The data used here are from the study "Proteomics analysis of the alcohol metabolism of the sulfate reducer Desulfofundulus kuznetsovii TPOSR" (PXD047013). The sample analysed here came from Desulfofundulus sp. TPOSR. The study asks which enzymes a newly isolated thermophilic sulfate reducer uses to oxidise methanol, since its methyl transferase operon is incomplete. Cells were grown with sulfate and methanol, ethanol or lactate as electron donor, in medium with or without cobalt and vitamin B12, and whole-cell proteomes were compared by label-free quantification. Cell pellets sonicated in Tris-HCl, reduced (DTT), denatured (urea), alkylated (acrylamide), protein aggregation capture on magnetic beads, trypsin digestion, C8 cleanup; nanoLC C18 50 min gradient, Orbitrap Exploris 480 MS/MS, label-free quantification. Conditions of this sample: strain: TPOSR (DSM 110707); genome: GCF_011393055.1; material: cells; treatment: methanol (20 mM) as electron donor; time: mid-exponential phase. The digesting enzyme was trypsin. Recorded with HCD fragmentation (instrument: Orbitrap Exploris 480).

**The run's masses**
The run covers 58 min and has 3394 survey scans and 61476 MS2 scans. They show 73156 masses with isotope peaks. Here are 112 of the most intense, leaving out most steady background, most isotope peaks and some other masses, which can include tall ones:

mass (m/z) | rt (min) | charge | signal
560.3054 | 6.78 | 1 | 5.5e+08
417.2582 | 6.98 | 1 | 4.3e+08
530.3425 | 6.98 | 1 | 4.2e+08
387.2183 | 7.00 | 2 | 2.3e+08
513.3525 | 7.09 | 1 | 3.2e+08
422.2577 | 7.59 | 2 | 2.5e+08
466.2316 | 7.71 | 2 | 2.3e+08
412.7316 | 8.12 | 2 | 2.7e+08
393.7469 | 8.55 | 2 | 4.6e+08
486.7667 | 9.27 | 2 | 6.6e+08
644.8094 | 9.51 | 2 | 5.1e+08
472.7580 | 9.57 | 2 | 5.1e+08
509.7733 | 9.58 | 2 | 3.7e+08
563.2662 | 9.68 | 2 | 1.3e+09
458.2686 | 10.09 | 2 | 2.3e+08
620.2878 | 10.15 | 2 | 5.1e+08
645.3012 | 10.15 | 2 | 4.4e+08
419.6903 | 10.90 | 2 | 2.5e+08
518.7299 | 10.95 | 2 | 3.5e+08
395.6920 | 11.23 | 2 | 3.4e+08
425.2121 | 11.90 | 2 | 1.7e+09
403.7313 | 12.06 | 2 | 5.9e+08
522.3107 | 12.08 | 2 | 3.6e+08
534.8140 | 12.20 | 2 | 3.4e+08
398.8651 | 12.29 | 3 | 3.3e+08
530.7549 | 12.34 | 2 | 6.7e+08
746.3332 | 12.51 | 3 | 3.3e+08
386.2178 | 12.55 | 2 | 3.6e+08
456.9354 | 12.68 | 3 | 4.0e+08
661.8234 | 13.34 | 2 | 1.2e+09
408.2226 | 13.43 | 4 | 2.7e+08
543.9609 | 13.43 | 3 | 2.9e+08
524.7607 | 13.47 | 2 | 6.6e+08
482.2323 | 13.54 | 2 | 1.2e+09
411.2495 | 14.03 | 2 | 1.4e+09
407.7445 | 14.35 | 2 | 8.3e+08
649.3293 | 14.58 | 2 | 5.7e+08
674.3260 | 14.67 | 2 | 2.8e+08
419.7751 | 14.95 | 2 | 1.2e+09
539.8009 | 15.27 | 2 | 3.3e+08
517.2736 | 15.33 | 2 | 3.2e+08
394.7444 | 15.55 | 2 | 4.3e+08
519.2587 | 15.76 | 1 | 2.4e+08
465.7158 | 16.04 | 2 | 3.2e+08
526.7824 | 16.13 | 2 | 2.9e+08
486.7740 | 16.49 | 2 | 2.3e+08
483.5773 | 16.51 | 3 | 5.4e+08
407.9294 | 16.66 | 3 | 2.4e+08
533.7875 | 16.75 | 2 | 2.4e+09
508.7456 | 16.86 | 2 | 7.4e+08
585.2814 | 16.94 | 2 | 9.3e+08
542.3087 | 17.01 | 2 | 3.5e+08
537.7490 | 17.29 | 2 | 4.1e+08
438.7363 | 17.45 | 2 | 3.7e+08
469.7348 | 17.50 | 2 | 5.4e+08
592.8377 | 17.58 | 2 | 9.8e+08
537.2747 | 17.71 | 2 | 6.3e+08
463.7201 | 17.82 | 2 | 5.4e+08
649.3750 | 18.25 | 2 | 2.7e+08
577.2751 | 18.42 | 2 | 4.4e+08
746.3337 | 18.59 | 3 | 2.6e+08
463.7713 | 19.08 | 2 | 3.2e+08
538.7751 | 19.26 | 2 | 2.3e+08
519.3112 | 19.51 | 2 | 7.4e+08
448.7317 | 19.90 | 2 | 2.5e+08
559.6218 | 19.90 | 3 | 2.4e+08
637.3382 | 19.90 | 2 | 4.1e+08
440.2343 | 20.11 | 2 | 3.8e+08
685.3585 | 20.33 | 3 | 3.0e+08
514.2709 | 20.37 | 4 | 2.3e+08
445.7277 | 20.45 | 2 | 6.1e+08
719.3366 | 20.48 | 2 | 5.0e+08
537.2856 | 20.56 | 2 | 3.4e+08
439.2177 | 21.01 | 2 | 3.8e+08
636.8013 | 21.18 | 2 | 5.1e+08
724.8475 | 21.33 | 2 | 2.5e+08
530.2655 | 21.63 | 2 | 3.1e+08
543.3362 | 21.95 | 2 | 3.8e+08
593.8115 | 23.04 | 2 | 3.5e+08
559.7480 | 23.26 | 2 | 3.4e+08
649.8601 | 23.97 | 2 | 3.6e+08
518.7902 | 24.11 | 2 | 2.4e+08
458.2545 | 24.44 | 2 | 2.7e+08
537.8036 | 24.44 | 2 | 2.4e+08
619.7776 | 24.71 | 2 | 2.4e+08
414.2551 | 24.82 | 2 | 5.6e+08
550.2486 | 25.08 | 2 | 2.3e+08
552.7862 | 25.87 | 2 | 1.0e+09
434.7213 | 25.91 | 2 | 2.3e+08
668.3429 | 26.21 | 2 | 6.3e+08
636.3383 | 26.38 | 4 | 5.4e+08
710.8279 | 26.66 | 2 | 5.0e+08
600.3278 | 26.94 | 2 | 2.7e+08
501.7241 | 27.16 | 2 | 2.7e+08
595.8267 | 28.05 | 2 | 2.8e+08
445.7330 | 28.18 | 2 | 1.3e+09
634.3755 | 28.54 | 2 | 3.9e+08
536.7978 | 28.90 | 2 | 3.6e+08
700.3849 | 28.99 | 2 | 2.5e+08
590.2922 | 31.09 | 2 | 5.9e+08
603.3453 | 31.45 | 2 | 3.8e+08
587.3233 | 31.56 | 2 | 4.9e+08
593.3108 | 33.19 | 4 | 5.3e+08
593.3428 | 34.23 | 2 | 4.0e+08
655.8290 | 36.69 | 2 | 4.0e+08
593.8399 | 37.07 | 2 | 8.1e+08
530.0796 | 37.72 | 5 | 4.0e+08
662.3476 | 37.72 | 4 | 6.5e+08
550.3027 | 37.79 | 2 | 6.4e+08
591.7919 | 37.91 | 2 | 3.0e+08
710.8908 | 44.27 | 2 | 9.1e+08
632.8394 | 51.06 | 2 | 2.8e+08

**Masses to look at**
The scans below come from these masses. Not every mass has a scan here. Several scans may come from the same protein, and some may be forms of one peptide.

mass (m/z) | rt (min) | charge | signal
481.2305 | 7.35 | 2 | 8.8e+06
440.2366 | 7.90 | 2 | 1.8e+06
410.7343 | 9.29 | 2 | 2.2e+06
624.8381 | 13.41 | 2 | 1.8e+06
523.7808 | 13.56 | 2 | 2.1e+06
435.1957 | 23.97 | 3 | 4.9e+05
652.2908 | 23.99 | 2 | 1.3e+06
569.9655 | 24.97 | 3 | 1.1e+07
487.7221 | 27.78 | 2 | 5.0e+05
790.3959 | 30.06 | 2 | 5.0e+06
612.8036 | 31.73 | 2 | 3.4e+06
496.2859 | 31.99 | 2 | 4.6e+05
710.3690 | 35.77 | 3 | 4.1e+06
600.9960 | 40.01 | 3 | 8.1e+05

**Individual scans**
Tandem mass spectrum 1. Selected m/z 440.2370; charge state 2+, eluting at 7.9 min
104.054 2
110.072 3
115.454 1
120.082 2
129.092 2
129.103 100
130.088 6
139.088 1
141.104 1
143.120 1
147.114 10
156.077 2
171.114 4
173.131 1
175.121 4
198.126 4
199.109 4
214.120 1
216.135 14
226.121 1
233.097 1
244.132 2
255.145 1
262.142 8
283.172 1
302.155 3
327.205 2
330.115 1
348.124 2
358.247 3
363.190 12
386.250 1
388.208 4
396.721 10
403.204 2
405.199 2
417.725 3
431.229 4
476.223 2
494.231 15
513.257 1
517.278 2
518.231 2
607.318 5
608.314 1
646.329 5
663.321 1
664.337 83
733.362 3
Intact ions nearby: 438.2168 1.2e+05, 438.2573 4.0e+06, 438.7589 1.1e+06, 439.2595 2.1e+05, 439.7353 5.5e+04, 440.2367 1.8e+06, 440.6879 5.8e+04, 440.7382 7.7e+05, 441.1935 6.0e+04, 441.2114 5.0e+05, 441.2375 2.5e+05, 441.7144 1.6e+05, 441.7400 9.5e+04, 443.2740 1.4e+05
Identified fragments:
* 104.05 = imm(M)
* 129.10 = y1-H2O
* 130.09 = y1-NH3
* 143.12 = internal GI-CO
* 147.11 = y1
* 171.11 = internal GI
* 198.13 = b2-H2O
* 199.11 = b2-NH3
* 216.14 = b2
* 233.10 = internal MT
* 244.13 = y2-H2O
* 255.15 = b3-H2O
* 262.14 = y2
* 302.16 = internal GIM
* 330.12 = internal MTD-H2O
* 348.12 = internal MTD
* 363.19 = y3
* 388.21 = y7-NH3 2+
* 396.72 = y7 2+
* 403.20 = internal GIMT
* 431.23 = prec-H2O 2+
* 476.22 = y4-H2O
* 494.23 = y4
* 517.28 = b5
* 607.32 = y5
* 646.33 = y6-H2O
* 664.34 = y6
* 733.36 = b7
Putative peptide: SKGIMTDK (99%)
Source protein: Small ribosomal subunit protein uS8 (rpsH, A0A1M6G948, Desulfofundulus thermosubterraneus)

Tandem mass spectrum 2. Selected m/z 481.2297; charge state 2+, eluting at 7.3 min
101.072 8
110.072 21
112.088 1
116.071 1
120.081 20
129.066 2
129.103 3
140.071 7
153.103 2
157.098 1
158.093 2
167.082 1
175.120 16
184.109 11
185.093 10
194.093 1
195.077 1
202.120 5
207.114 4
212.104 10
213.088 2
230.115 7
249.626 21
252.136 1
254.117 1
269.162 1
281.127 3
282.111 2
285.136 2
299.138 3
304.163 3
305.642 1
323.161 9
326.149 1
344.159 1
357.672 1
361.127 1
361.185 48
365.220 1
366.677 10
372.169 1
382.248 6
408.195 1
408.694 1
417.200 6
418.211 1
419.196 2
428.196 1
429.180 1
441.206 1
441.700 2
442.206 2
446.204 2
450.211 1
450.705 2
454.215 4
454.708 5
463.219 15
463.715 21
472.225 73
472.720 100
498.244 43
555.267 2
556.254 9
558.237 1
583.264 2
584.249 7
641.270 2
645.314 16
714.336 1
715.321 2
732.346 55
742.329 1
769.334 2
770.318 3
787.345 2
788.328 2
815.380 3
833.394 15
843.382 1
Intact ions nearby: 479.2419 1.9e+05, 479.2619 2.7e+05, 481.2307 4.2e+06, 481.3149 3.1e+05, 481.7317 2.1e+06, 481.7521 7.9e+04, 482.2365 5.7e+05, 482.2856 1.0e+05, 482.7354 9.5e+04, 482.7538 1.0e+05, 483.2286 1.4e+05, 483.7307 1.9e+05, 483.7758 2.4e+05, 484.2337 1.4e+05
Identified fragments:
* 101.07 = a1
* 110.07 = imm(H)
* 112.09 = imm(R-NH3)
* 120.08 = imm(F)
* 158.09 = y1-NH3
* 175.12 = y1
* 202.12 = a2
* 212.10 = b2-H2O
* 213.09 = b2-NH3
* 230.12 = b2
* 249.63 = y4 2+
* 285.14 = internal FH
* 299.14 = b3-H2O
* 304.16 = y2
* 323.16 = y5 2+
* 344.16 = y3-NH3
* 357.67 = y6-H2O 2+
* 361.19 = y3
* 366.68 = y6 2+
* 372.17 = internal SFH
* 408.20 = y7-H2O 2+
* 417.20 = y7 2+
* 446.20 = b4-H2O
* 472.23 = prec-H2O 2+
* 472.72 = prec-NH3 2+
* 498.24 = y4
* 583.26 = b5-H2O
* 584.25 = b5-NH3
* 641.27 = b6-NH3
* 645.31 = y5
* 714.34 = y6-H2O
* 715.32 = y6-NH3
* 732.35 = y6
* 769.33 = b7-H2O
* 770.32 = b7-NH3
* 787.35 = b7
* 815.38 = y7-H2O
* 833.39 = y7
Putative peptide: QTSFHGER (99%)
Source protein: Molybdopterin oxidoreductase Fe4S4 domain-containing protein (SAMN02745219_03253, A0A1M6LVR9, Desulfofundulus thermosubterraneus)

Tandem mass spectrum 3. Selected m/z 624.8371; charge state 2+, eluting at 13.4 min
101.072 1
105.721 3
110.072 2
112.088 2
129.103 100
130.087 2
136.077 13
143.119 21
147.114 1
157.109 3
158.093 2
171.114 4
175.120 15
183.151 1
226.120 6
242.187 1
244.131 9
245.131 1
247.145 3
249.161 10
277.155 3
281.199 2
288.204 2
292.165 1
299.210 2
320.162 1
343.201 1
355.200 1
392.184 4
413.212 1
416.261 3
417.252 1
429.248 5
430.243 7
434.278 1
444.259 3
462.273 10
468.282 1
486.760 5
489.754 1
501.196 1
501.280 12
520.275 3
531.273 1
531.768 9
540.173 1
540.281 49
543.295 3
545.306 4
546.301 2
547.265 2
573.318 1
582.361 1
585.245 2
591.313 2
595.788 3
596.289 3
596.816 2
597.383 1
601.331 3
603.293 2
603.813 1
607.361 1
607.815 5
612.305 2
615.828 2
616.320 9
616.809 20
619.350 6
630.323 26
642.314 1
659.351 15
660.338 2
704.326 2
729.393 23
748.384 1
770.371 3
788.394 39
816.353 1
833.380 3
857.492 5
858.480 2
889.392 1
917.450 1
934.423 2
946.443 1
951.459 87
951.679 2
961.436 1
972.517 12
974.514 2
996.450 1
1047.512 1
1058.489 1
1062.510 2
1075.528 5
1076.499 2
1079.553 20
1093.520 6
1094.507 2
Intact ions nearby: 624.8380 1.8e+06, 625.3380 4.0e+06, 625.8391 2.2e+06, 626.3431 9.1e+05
Identified fragments:
* 112.09 = imm(R-NH3)
* 136.08 = imm(Y)
* 157.11 = y1-H2O
* 158.09 = y1-NH3
* 175.12 = y1
* 249.16 = a2
* 277.16 = b2
* 343.20 = internal DKV
* 392.18 = b3
* 429.25 = y8 2+
* 430.24 = y4
* 486.76 = y9 2+
* 501.28 = y5
* 520.28 = b4
* 615.83 = prec-H2O 2+
* 616.32 = prec-NH3 2+
* 619.35 = b5
* 630.32 = y6
* 729.39 = y7
* 857.49 = y8
* 972.52 = y9
Putative peptide: YLDKVEAPASR (99%)
Source protein: Small ribosomal subunit protein uS8 (rpsH, A0A1M6G948, Desulfofundulus thermosubterraneus)

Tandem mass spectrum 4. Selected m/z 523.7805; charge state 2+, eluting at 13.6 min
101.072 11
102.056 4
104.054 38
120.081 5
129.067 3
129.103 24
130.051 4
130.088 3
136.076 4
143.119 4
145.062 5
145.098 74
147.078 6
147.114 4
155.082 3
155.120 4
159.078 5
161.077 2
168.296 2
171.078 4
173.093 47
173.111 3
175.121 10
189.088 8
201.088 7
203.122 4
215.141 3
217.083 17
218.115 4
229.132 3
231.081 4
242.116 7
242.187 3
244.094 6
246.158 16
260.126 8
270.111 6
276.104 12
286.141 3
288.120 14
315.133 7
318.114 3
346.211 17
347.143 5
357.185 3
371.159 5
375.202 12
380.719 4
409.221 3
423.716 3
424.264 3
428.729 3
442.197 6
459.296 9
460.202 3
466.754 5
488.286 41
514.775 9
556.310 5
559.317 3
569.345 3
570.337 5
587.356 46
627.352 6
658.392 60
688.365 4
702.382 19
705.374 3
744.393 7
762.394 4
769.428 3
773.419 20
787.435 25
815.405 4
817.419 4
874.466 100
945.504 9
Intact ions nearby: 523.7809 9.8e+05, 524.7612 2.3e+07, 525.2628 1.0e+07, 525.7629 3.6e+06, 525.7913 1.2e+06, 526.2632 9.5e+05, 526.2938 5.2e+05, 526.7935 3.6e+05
Identified fragments:
* 102.06 = imm(E)
* 145.10 = a2
* 155.08 = b2-H2O
* 159.08 = internal AS
* 173.09 = b2
* 175.12 = y1
* 189.09 = internal SE-CO
* 201.09 = internal EA
* 217.08 = internal SE
* 229.13 = y2-NH3
* 242.12 = b3-H2O
* 246.16 = y2
* 260.13 = b3
* 270.11 = internal ASE-H2O
* 288.12 = internal ASE
* 371.16 = b4-H2O
* 375.20 = y3
* 428.73 = y8-H2O 2+
* 442.20 = b5-H2O
* 460.20 = b5
* 488.29 = y4
* 514.78 = prec-H2O 2+
* 569.35 = y5-H2O
* 587.36 = y5
* 658.39 = y6
* 769.43 = y7-H2O
* 787.44 = y7
* 874.47 = y8
* 945.50 = y9
Putative peptide: TASEAVIEAR (99%)
Source protein: Molybdopterin oxidoreductase Fe4S4 domain-containing protein (SAMN02745219_03253, A0A1M6LVR9, Desulfofundulus thermosubterraneus)

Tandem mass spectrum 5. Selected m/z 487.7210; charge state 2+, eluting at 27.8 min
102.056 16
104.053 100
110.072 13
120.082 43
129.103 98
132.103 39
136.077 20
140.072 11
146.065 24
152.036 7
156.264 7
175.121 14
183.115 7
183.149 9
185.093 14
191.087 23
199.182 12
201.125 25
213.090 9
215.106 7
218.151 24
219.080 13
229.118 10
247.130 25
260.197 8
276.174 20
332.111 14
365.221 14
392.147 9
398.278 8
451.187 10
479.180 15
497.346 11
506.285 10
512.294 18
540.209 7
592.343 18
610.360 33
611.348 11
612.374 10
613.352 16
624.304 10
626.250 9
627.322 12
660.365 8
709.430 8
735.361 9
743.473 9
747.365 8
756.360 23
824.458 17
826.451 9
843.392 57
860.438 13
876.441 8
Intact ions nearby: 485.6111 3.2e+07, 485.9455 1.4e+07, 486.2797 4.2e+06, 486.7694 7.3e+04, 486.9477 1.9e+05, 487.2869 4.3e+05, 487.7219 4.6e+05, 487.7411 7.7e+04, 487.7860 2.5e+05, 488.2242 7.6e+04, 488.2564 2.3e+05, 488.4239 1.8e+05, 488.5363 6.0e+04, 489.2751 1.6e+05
Identified fragments:
* 102.06 = imm(E)
* 104.05 = imm(M)
* 120.08 = imm(F)
* 191.09 = a2
* 201.13 = y2-NH3
* 218.15 = y2
* 219.08 = b2
* 332.11 = internal SED
* 365.22 = y3
* 392.15 = internal EDF
* 479.18 = internal SEDF
* 512.29 = y4
* 627.32 = y5
* 756.36 = y6
* 843.39 = y7
Putative peptide: MSEDFFKA (99%)
Source protein: protein acetyllysine N-acetyltransferase (SAMN02745219_02950, A0A1M6KR03, Desulfofundulus thermosubterraneus)

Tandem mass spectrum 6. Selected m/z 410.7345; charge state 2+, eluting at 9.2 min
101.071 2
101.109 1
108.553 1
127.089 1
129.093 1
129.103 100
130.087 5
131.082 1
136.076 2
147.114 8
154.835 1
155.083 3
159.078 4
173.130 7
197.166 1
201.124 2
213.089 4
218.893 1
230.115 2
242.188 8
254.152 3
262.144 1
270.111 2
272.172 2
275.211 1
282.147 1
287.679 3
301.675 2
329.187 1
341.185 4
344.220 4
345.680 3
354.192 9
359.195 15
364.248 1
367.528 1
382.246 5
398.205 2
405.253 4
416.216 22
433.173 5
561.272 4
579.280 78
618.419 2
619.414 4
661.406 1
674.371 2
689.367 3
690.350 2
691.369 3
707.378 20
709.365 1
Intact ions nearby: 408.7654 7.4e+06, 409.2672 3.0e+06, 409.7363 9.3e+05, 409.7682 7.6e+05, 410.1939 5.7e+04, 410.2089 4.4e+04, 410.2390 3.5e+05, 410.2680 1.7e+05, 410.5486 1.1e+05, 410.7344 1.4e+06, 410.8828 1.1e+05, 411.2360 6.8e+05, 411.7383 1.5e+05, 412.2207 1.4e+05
Identified fragments:
* 101.11 = imm(K)
* 127.09 = internal GP-CO
* 129.10 = y1-H2O
* 130.09 = y1-NH3
* 136.08 = imm(Y)
* 147.11 = y1
* 155.08 = internal GP
* 213.09 = internal PD
* 242.19 = b2
* 262.14 = y2
* 270.11 = internal GPD
* 341.19 = y3-H2O
* 345.68 = y6-NH3 2+
* 354.19 = y6 2+
* 359.20 = y3
* 398.21 = y4-H2O
* 405.25 = b3
* 416.22 = y4
* 433.17 = internal YGPD
* 561.27 = y5-H2O
* 579.28 = y5
* 689.37 = y6-H2O
* 690.35 = y6-NH3
* 707.38 = y6
Putative peptide: LKYGPDK (99%)
Source protein: Small ribosomal subunit protein uS8 (rpsH, A0A1M6G948, Desulfofundulus thermosubterraneus)

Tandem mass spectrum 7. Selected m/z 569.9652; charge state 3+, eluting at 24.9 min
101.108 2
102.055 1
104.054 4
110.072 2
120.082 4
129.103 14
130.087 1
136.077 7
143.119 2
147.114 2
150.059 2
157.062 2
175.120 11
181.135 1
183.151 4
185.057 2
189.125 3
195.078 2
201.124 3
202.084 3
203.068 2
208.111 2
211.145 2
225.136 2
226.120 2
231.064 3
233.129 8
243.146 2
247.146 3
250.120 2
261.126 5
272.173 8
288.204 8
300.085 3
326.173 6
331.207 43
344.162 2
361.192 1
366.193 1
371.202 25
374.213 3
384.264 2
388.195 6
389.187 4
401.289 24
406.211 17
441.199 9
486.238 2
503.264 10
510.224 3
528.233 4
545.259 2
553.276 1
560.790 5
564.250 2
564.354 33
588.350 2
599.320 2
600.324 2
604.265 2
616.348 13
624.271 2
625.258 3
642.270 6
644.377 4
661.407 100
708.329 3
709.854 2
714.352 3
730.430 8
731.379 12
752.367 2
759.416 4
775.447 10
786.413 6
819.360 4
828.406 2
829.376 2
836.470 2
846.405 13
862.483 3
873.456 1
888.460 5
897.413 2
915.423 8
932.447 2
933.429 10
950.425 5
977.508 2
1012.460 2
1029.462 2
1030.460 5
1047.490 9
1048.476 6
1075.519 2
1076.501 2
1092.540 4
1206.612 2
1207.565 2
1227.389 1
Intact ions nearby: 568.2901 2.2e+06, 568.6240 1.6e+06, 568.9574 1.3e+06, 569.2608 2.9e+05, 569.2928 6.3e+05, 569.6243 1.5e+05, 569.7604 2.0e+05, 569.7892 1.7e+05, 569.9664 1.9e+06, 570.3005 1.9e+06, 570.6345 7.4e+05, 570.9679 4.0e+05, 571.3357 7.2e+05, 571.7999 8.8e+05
Identified fragments:
* 101.11 = a1
* 136.08 = imm(Y)
* 175.12 = y1
* 183.15 = internal PL-CO
* 185.06 = internal DS-H2O
* 202.08 = internal SN
* 203.07 = internal DS
* 211.15 = internal PL
* 225.14 = b2-H2O
* 226.12 = b2-NH3
* 231.06 = internal DD
* 233.13 = internal YP-CO
* 243.15 = b2
* 261.13 = internal YP
* 288.20 = y2
* 326.17 = internal PLD
* 331.21 = y5 2+
* 366.19 = b6 2+
* 374.21 = internal YPL
* 384.26 = y3-NH3
* 389.19 = b3-NH3
* 401.29 = y3
* 406.21 = b3
* 441.20 = internal PLDD
* 486.24 = b4-NH3
* 503.26 = b4
* 528.23 = internal PLDDS
* 564.35 = y4
* 588.35 = a5
* 599.32 = b5-NH3
* 616.35 = b5
* 644.38 = y5-NH3
* 661.41 = y5
* 714.35 = b6-NH3
* 731.38 = b6
* 775.45 = y6
* 829.38 = b7-NH3
* 846.41 = b7
* 862.48 = y7
* 915.42 = b8-H2O
* 933.43 = b8
* 977.51 = y8
* 1029.46 = b9-H2O
* 1030.46 = b9-NH3
* 1075.52 = y9-NH3
* 1092.54 = y9
Putative peptide: KNYPLDDSNPYIIR (99%)
Source protein: a variant or close relative of Molybdopterin oxidoreductase Fe4S4 domain-containing protein (SAMN02745219_03253, A0A1M6LVR9, Desulfofundulus thermosubterraneus)

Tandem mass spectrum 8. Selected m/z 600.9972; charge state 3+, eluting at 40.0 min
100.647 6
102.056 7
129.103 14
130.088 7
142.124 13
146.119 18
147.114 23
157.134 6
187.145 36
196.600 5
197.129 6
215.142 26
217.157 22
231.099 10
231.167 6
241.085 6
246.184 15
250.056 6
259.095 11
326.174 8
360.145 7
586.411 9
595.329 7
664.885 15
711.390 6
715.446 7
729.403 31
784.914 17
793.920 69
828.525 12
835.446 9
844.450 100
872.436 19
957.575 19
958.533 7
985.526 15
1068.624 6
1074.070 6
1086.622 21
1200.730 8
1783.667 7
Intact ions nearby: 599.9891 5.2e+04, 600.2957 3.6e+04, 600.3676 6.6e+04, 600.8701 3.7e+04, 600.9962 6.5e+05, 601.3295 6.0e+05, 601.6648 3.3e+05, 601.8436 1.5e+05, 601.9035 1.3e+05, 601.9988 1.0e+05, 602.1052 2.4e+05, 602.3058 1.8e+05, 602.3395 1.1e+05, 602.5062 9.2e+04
Identified fragments:
* 102.06 = imm(E)
* 129.10 = y1-H2O
* 130.09 = y1-NH3
* 147.11 = y1
* 187.15 = a2
* 197.13 = b2-H2O
* 215.14 = b2
* 231.10 = internal TE
* 241.09 = internal EE-H2O
* 246.18 = y2
* 259.10 = internal EE
* 326.17 = b3-H2O
* 360.15 = internal TEE
* 586.41 = y5
* 595.33 = prec-NH3 3+
* 664.89 = y11 2+
* 715.45 = y6
* 729.40 = y12 2+
* 784.91 = y13-H2O 2+
* 793.92 = y13 2+
* 828.53 = y7
* 835.45 = y14-H2O 2+
* 844.45 = y14 2+
* 957.58 = y8
* 1068.62 = y9-H2O
* 1086.62 = y9
Putative peptide: ITEEELEELERALVK (99%)
Source protein: DNA-binding transcriptional regulator, GntR family (SAMN02745219_00758, A0A1M6CUF7, Desulfofundulus thermosubterraneus)

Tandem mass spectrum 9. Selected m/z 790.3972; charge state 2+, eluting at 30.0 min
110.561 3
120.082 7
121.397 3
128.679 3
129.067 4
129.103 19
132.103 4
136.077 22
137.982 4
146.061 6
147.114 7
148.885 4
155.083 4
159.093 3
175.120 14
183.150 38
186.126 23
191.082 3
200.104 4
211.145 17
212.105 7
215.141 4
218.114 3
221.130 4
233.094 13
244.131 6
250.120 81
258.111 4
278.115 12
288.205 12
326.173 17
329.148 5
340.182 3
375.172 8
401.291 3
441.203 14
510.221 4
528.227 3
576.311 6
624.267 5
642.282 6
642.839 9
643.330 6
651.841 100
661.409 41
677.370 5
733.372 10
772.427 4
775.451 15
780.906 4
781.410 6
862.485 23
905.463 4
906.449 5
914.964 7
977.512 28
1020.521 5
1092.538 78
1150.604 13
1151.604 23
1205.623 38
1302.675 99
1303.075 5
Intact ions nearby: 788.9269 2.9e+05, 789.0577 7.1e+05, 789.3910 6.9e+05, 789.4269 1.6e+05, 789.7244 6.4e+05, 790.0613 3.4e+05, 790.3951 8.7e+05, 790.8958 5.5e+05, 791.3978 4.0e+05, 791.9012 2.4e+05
Relative to scan 7, this peptide measures about 128.09 Da lighter. Recurring here: scan 7's y1, y2, y3, y5, y6, y7, y8 and y9. Shifted by that mass: scan 7's b3 to 278.12 (b2 here), b4 to 375.17 (b3 here).
Identified fragments:
* 136.08 = imm(Y)
* 175.12 = y1
* 183.15 = internal PL-CO
* 211.15 = internal PL
* 212.11 = internal NP
* 250.12 = a2
* 278.12 = b2
* 288.21 = y2
* 326.17 = internal PLD
* 375.17 = b3
* 401.29 = y3
* 441.20 = internal PLDD
* 642.84 = y11-H2O 2+
* 643.33 = y11-NH3 2+
* 651.84 = y11 2+
* 661.41 = y5
* 733.37 = y12 2+
* 775.45 = y6
* 862.49 = y7
* 977.51 = y8
* 1092.54 = y9
* 1205.62 = y10
* 1302.68 = y11
Putative peptide: NYPLDDSNPYIIR (99%)
Source protein: a variant or close relative of Molybdopterin oxidoreductase Fe4S4 domain-containing protein (SAMN02745219_03253, A0A1M6LVR9, Desulfofundulus thermosubterraneus)

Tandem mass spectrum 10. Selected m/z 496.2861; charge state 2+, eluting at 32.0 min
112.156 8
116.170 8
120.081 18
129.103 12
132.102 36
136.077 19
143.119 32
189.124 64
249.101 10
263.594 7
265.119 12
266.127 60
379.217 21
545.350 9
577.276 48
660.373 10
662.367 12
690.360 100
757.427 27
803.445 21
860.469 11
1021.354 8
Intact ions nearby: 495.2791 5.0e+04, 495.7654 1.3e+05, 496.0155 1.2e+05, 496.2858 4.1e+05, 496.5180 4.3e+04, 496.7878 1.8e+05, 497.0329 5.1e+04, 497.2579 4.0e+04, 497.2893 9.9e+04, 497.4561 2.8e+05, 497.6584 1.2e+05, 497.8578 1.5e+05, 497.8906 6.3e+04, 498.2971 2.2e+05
Identified fragments:
* 132.10 = y1
* 189.12 = y2
* 249.10 = b2-NH3
* 266.13 = b2
* 577.28 = b5
* 662.37 = a6
* 690.36 = b6
* 803.45 = b7
* 860.47 = b8
Putative peptide: HQPVDLIGL (99%)
Source protein: Acyl-CoA dehydrogenase (SAMN02745219_01816, A0A1M6GSH8, Desulfofundulus thermosubterraneus)

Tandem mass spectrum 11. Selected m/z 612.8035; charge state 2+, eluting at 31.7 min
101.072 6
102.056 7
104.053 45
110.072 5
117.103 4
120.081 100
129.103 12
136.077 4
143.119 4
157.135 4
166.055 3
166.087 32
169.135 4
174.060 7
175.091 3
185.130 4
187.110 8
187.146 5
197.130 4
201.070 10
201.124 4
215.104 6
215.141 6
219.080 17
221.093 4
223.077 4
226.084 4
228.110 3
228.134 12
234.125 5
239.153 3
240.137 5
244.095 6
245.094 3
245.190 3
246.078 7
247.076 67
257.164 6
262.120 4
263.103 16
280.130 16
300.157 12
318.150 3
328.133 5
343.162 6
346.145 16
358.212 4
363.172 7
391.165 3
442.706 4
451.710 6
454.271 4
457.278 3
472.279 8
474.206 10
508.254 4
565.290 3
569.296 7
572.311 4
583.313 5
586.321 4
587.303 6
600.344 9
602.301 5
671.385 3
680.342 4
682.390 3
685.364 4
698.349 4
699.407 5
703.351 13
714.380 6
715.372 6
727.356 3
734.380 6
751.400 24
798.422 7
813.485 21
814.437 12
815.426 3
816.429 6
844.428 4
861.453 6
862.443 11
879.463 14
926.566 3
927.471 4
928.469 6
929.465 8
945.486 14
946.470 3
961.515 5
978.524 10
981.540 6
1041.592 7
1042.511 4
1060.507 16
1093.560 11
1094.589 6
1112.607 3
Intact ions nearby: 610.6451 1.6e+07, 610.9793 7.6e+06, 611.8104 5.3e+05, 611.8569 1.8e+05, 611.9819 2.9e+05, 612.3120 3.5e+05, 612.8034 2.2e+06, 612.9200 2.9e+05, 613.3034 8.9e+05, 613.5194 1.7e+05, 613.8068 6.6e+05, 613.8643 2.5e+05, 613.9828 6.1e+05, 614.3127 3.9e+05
Identified fragments:
* 101.07 = imm(Q)
* 102.06 = imm(E)
* 104.05 = imm(M)
* 120.08 = imm(F)
* 166.09 = y1
* 187.11 = internal DV-CO
* 187.15 = internal TL-CO
* 197.13 = internal TL-H2O
* 215.10 = internal DV
* 215.14 = internal TL
* 219.08 = a2
* 226.08 = internal EN-H2O
* 228.13 = internal VQ
* 244.10 = internal EN
* 247.08 = b2
* 257.16 = internal QK
* 262.12 = y2-H2O
* 263.10 = y2-NH3
* 280.13 = y2
* 318.15 = a3
* 328.13 = b3-H2O
* 343.16 = internal DVQ
* 346.15 = b3
* 358.21 = internal QKT
* 391.17 = y3-H2O
* 457.28 = internal VQKT
* 472.28 = internal KTLE
* 474.21 = b4
* 602.30 = b5
* 703.35 = b6
* 734.38 = y6-NH3
* 751.40 = y6
* 798.42 = b7-H2O
* 816.43 = b7
* 861.45 = y7-H2O
* 862.44 = y7-NH3
* 879.46 = y7
* 927.47 = b8-H2O
* 945.49 = b8
* 961.52 = y8-NH3
* 978.52 = y8
* 1093.56 = y9
Putative peptide: MDVQKTLENF (99%)
Source protein: Alkylhydroperoxidase AhpD family core domain-containing protein (SAMN02745219_02381, A0A1M6INU3, Desulfofundulus thermosubterraneus)

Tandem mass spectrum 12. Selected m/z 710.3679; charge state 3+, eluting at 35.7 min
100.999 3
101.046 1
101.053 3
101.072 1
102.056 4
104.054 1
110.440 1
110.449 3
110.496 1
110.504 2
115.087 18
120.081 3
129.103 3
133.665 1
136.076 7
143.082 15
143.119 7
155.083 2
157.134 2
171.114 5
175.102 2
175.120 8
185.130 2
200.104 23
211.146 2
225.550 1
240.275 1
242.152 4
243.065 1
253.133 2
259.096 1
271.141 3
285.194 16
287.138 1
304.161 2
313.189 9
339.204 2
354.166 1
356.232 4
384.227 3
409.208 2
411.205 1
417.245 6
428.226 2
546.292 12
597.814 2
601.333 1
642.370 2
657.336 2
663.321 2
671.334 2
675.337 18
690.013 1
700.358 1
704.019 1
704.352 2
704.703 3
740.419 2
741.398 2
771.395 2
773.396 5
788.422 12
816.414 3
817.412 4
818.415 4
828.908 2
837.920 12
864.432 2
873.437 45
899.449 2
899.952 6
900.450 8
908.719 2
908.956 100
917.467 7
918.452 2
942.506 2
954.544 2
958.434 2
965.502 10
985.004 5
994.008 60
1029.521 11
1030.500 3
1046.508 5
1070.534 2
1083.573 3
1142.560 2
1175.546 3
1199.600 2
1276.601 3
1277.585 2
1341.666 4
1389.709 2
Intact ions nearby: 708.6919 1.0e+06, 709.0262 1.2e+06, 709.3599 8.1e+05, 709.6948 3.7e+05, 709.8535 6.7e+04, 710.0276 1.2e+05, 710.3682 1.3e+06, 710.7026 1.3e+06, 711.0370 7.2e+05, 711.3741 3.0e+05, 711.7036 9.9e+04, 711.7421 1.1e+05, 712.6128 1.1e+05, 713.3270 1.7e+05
Identified fragments:
* 102.06 = imm(E)
* 115.09 = a2
* 143.08 = b2
* 143.12 = internal GL-CO
* 157.13 = internal LA-CO
* 171.11 = internal GL
* 175.12 = y1
* 185.13 = internal LA
* 200.10 = b3
* 242.15 = internal AGL
* 259.10 = internal EE
* 285.19 = a4
* 287.14 = y2-NH3
* 304.16 = y2
* 313.19 = b4
* 356.23 = a5
* 384.23 = b5
* 417.25 = y3
* 428.23 = internal AAER
* 546.29 = y4
* 597.81 = b12-H2O 2+
* 671.33 = b13 2+
* 675.34 = y5
* 740.42 = b8
* 771.40 = y6-NH3
* 773.40 = y12 2+
* 788.42 = y6
* 828.91 = y13-H2O 2+
* 837.92 = y13 2+
* 864.43 = y14-H2O 2+
* 873.44 = y14 2+
* 899.45 = y7-H2O
* 899.95 = y15-H2O 2+
* 900.45 = y15-NH3 2+
* 908.96 = y15 2+
* 917.47 = y7
* 954.54 = b10
* 965.50 = y16 2+
* 985.00 = y17-H2O 2+
* 994.01 = y17 2+
* 1029.52 = y18 2+
* 1046.51 = y8
* 1175.55 = y9
* 1276.60 = y10
* 1341.67 = b13
Putative peptide: AAGLAAERITEEELEELER (99%)
Source protein: DNA-binding transcriptional regulator, GntR family (SAMN02745219_00758, A0A1M6CUF7, Desulfofundulus thermosubterraneus)

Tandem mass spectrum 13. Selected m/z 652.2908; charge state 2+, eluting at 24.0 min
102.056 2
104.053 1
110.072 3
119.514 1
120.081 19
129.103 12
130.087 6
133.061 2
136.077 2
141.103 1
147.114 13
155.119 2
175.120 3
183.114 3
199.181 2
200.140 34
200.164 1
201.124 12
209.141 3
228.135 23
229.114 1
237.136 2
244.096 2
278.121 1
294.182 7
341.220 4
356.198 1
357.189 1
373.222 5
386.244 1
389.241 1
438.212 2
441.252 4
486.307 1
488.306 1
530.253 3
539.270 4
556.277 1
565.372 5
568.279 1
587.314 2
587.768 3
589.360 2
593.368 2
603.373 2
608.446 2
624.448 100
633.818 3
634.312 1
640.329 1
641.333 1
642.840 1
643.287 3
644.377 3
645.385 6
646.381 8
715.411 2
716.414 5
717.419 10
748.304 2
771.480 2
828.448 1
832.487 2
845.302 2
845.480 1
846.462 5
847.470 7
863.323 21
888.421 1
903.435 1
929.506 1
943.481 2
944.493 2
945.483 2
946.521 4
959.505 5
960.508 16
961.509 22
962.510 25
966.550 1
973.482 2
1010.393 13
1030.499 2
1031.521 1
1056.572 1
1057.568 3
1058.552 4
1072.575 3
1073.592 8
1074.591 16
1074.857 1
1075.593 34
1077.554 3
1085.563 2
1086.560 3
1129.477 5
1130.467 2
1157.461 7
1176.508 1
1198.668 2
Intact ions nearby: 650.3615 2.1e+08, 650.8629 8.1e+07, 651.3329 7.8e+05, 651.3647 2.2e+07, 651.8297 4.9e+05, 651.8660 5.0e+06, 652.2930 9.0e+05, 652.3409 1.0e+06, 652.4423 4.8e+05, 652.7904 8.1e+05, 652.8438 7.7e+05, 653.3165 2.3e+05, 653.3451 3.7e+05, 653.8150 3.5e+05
Identified fragments:
* 102.06 = a1
* 104.05 = imm(M)
* 120.08 = imm(F)
* 129.10 = y1-H2O
* 130.09 = y1-NH3
* 147.11 = y1
* 294.18 = y2
* 441.25 = y3
* 530.25 = y8 2+
* 556.28 = y4
* 587.77 = y9 2+
* 643.29 = prec-H2O 2+
* 748.30 = b6
* 863.32 = b7
* 1010.39 = b8
* 1157.46 = b9
Putative peptide: EDRMSEDFFK (99%)
Source protein: protein acetyllysine N-acetyltransferase (SAMN02745219_02950, A0A1M6KR03, Desulfofundulus thermosubterraneus)

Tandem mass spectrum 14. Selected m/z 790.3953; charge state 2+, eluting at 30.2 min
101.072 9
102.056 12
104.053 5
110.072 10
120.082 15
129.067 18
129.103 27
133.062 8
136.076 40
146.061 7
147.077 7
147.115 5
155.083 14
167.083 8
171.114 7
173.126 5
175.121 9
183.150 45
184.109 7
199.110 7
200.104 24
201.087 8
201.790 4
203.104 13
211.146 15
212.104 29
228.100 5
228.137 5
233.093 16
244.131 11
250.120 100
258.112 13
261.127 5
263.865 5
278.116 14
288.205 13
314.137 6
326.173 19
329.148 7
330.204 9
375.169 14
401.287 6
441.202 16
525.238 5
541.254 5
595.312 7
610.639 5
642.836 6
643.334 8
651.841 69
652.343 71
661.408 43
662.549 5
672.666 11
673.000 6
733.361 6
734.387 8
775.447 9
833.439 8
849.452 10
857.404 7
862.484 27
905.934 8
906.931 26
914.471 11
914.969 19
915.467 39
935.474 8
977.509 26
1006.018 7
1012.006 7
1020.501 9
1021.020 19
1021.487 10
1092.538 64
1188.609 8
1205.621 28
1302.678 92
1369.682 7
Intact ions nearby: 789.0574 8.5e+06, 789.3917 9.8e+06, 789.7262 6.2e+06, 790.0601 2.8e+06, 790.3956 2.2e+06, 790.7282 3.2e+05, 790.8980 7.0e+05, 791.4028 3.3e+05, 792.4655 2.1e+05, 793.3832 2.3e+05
The same precursor as scan 9 and at about the same time. The peaks in common include scan 9's y5, y6, y7, y8, y9, y10, y11 and y11 2+.
Identified fragments:
* 136.08 = imm(Y)
* 175.12 = y1
* 183.15 = internal PL-CO
* 184.11 = internal NP-CO
* 211.15 = internal PL
* 212.10 = internal NP
* 250.12 = a2
* 261.13 = internal YP
* 278.12 = b2
* 288.21 = y2
* 326.17 = internal PLD
* 375.17 = b3
* 401.29 = y3
* 441.20 = internal PLDD
* 642.84 = y11-H2O 2+
* 643.33 = y11-NH3 2+
* 651.84 = y11 2+
* 652.34 = y11 2+ 13C
* 661.41 = y5
* 775.45 = y6
* 862.48 = y7
* 977.51 = y8
* 1092.54 = y9
* 1188.61 = y10-NH3
* 1205.62 = y10
* 1302.68 = y11
Putative peptide: NYPLDDSNPYIIR (99%)
Source protein: a variant or close relative of Molybdopterin oxidoreductase Fe4S4 domain-containing protein (SAMN02745219_03253, A0A1M6LVR9, Desulfofundulus thermosubterraneus)

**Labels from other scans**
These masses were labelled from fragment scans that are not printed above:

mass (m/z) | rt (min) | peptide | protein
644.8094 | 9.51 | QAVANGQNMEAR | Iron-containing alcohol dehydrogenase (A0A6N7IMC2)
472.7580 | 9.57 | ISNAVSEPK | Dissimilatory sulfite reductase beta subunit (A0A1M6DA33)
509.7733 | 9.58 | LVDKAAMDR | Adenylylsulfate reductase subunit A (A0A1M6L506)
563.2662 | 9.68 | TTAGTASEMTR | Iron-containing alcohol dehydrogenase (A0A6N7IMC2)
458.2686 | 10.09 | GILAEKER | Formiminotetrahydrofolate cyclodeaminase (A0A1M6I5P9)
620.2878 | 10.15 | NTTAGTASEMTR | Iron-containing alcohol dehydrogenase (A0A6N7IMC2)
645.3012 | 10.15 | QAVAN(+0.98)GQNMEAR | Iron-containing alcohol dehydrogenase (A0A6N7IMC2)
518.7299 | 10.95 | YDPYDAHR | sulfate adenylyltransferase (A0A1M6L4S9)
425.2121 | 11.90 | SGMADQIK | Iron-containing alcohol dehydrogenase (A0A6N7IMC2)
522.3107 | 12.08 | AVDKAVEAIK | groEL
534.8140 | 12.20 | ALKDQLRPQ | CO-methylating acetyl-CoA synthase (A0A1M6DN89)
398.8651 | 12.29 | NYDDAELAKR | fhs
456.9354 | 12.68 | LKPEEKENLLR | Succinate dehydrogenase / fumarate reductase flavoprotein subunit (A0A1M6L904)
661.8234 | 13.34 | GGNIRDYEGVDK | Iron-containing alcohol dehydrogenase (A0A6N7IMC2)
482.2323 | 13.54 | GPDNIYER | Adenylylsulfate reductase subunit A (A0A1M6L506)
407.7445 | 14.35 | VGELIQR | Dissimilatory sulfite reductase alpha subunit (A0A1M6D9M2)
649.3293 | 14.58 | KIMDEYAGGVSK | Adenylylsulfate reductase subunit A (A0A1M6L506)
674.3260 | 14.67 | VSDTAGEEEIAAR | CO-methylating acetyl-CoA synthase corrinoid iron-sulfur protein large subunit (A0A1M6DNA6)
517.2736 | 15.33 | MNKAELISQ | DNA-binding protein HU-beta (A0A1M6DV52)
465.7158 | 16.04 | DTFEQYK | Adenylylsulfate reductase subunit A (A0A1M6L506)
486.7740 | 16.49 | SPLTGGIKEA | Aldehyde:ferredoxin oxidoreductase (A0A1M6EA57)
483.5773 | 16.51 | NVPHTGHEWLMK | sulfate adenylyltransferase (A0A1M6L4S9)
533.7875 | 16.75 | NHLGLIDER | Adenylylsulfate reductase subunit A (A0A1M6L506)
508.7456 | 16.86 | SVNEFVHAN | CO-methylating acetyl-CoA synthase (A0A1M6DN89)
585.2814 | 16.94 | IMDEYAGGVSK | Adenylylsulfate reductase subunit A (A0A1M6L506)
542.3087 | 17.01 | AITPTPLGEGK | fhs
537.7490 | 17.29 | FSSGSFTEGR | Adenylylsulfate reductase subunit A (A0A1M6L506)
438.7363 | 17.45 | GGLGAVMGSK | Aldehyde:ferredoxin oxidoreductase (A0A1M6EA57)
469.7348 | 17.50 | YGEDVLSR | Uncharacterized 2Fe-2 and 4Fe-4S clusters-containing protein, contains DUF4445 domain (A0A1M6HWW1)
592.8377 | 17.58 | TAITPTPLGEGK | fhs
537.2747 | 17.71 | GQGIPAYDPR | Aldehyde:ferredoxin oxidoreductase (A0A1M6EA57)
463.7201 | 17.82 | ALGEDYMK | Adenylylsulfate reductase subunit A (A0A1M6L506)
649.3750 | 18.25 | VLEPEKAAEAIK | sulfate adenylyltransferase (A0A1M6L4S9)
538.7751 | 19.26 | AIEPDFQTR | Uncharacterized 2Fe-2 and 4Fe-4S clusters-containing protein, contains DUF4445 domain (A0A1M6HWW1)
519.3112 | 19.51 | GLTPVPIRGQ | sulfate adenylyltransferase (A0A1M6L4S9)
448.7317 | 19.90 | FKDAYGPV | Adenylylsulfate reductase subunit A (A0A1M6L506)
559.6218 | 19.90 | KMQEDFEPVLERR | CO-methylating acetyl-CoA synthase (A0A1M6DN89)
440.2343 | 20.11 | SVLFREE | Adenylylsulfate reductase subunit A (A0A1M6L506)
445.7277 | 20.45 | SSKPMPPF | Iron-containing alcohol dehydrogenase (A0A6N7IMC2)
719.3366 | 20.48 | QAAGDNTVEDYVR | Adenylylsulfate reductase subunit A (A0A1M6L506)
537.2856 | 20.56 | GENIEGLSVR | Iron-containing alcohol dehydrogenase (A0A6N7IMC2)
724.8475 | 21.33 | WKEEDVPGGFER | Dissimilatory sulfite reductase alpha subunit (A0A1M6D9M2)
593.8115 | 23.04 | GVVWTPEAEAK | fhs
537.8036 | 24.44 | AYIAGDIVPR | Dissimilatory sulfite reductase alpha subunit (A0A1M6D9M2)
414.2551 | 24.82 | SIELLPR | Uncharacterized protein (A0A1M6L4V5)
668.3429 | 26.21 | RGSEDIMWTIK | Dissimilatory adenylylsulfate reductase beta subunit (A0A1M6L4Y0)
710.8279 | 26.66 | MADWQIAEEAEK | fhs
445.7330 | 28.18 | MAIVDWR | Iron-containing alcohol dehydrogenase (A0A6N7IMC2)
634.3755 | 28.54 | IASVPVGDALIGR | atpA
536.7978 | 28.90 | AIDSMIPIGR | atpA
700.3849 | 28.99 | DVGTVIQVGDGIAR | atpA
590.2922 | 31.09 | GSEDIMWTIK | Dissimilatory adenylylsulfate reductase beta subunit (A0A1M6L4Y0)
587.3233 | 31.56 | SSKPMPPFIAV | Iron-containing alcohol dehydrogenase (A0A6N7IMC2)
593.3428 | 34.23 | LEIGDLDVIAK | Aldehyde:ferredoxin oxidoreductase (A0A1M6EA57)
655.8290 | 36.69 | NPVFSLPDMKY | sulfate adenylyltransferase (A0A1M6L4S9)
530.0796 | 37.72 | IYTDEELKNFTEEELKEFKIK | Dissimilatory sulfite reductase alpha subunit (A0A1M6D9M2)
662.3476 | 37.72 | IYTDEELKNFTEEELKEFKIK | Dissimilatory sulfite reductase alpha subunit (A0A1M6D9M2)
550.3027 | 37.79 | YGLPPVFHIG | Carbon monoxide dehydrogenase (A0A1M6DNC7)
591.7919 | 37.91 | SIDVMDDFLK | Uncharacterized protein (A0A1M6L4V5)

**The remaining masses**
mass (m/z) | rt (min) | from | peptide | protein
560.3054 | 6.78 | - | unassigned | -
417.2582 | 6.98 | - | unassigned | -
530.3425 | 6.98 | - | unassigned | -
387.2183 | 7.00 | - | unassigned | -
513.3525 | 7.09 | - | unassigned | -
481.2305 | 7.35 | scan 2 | QTSFHGER | Molybdopterin oxidoreductase Fe4S4 domain-containing protein (A0A1M6LVR9)
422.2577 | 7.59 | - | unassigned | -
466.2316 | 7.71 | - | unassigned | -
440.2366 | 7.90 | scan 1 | SKGIMTDK | rpsH
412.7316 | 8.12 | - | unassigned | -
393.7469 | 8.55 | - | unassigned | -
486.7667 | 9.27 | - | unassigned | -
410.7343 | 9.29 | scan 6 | LKYGPDK | rpsH
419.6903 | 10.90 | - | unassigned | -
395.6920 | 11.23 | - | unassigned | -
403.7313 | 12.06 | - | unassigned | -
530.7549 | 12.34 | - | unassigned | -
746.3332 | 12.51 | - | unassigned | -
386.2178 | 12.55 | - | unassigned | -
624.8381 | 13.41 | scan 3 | YLDKVEAPASR | rpsH
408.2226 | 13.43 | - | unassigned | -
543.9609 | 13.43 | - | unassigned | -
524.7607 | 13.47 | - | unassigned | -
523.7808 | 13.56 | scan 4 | TASEAVIEAR | Molybdopterin oxidoreductase Fe4S4 domain-containing protein (A0A1M6LVR9)
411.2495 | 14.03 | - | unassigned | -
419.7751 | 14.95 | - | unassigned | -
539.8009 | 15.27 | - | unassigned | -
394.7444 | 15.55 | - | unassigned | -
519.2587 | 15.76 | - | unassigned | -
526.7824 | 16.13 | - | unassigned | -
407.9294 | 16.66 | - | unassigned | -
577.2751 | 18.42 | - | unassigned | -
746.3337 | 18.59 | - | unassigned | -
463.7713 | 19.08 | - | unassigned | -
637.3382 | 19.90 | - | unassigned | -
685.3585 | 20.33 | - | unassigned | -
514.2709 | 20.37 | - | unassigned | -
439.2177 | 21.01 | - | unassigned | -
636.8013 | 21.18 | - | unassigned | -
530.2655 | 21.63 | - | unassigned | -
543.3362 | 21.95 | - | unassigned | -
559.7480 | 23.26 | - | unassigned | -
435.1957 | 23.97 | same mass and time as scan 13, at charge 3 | EDRMSEDFFK | protein acetyllysine N-acetyltransferase (A0A1M6KR03)
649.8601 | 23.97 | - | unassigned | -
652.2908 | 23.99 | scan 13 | EDRMSEDFFK | protein acetyllysine N-acetyltransferase (A0A1M6KR03)
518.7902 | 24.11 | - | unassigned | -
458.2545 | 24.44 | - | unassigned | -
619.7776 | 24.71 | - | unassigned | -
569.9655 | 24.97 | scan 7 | KNYPLDDSNPYIIR | a variant or close relative of Molybdopterin oxidoreductase Fe4S4 domain-containing protein (A0A1M6LVR9)
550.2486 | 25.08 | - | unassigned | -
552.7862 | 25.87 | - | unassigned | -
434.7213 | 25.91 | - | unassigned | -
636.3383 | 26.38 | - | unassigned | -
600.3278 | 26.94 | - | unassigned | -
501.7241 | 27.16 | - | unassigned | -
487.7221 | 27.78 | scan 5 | MSEDFFKA | protein acetyllysine N-acetyltransferase (A0A1M6KR03)
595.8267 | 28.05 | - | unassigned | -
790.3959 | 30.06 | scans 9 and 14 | NYPLDDSNPYIIR | a variant or close relative of Molybdopterin oxidoreductase Fe4S4 domain-containing protein (A0A1M6LVR9)
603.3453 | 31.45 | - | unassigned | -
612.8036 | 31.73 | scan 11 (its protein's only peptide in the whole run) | MDVQKTLENF | Alkylhydroperoxidase AhpD family core domain-containing protein (A0A1M6INU3) (rests on one peptide)
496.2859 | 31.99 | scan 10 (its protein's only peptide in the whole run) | HQPVDLIGL | Acyl-CoA dehydrogenase (A0A1M6GSH8) (rests on one peptide)
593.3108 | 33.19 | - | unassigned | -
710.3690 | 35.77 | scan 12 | AAGLAAERITEEELEELER | DNA-binding transcriptional regulator, GntR family (A0A1M6CUF7)
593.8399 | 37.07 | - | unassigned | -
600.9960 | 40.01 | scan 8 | ITEEELEELERALVK | DNA-binding transcriptional regulator, GntR family (A0A1M6CUF7)
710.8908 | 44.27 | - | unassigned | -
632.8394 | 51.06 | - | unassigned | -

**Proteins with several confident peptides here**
- Scans 1, 3 and 6: 3 peptides of Small ribosomal subunit protein uS8 (rpsH, A0A1M6G948, Desulfofundulus thermosubterraneus). These scans cover residues 21-31, 64-70 and 109-116 of its 132 residues.
- Scans 2, 4, 7, 9 and 14: 4 peptides of Molybdopterin oxidoreductase Fe4S4 domain-containing protein (SAMN02745219_03253, A0A1M6LVR9, Desulfofundulus thermosubterraneus) or of its close relatives.
- Scans 5 and 13: 2 peptides of protein acetyllysine N-acetyltransferase (SAMN02745219_02950, A0A1M6KR03, Desulfofundulus thermosubterraneus). These scans cover residues 127-137 of its 209 residues.
- Scans 8 and 12: 2 peptides of DNA-binding transcriptional regulator, GntR family (SAMN02745219_00758, A0A1M6CUF7, Desulfofundulus thermosubterraneus). These scans cover residues 101-123 of its 226 residues.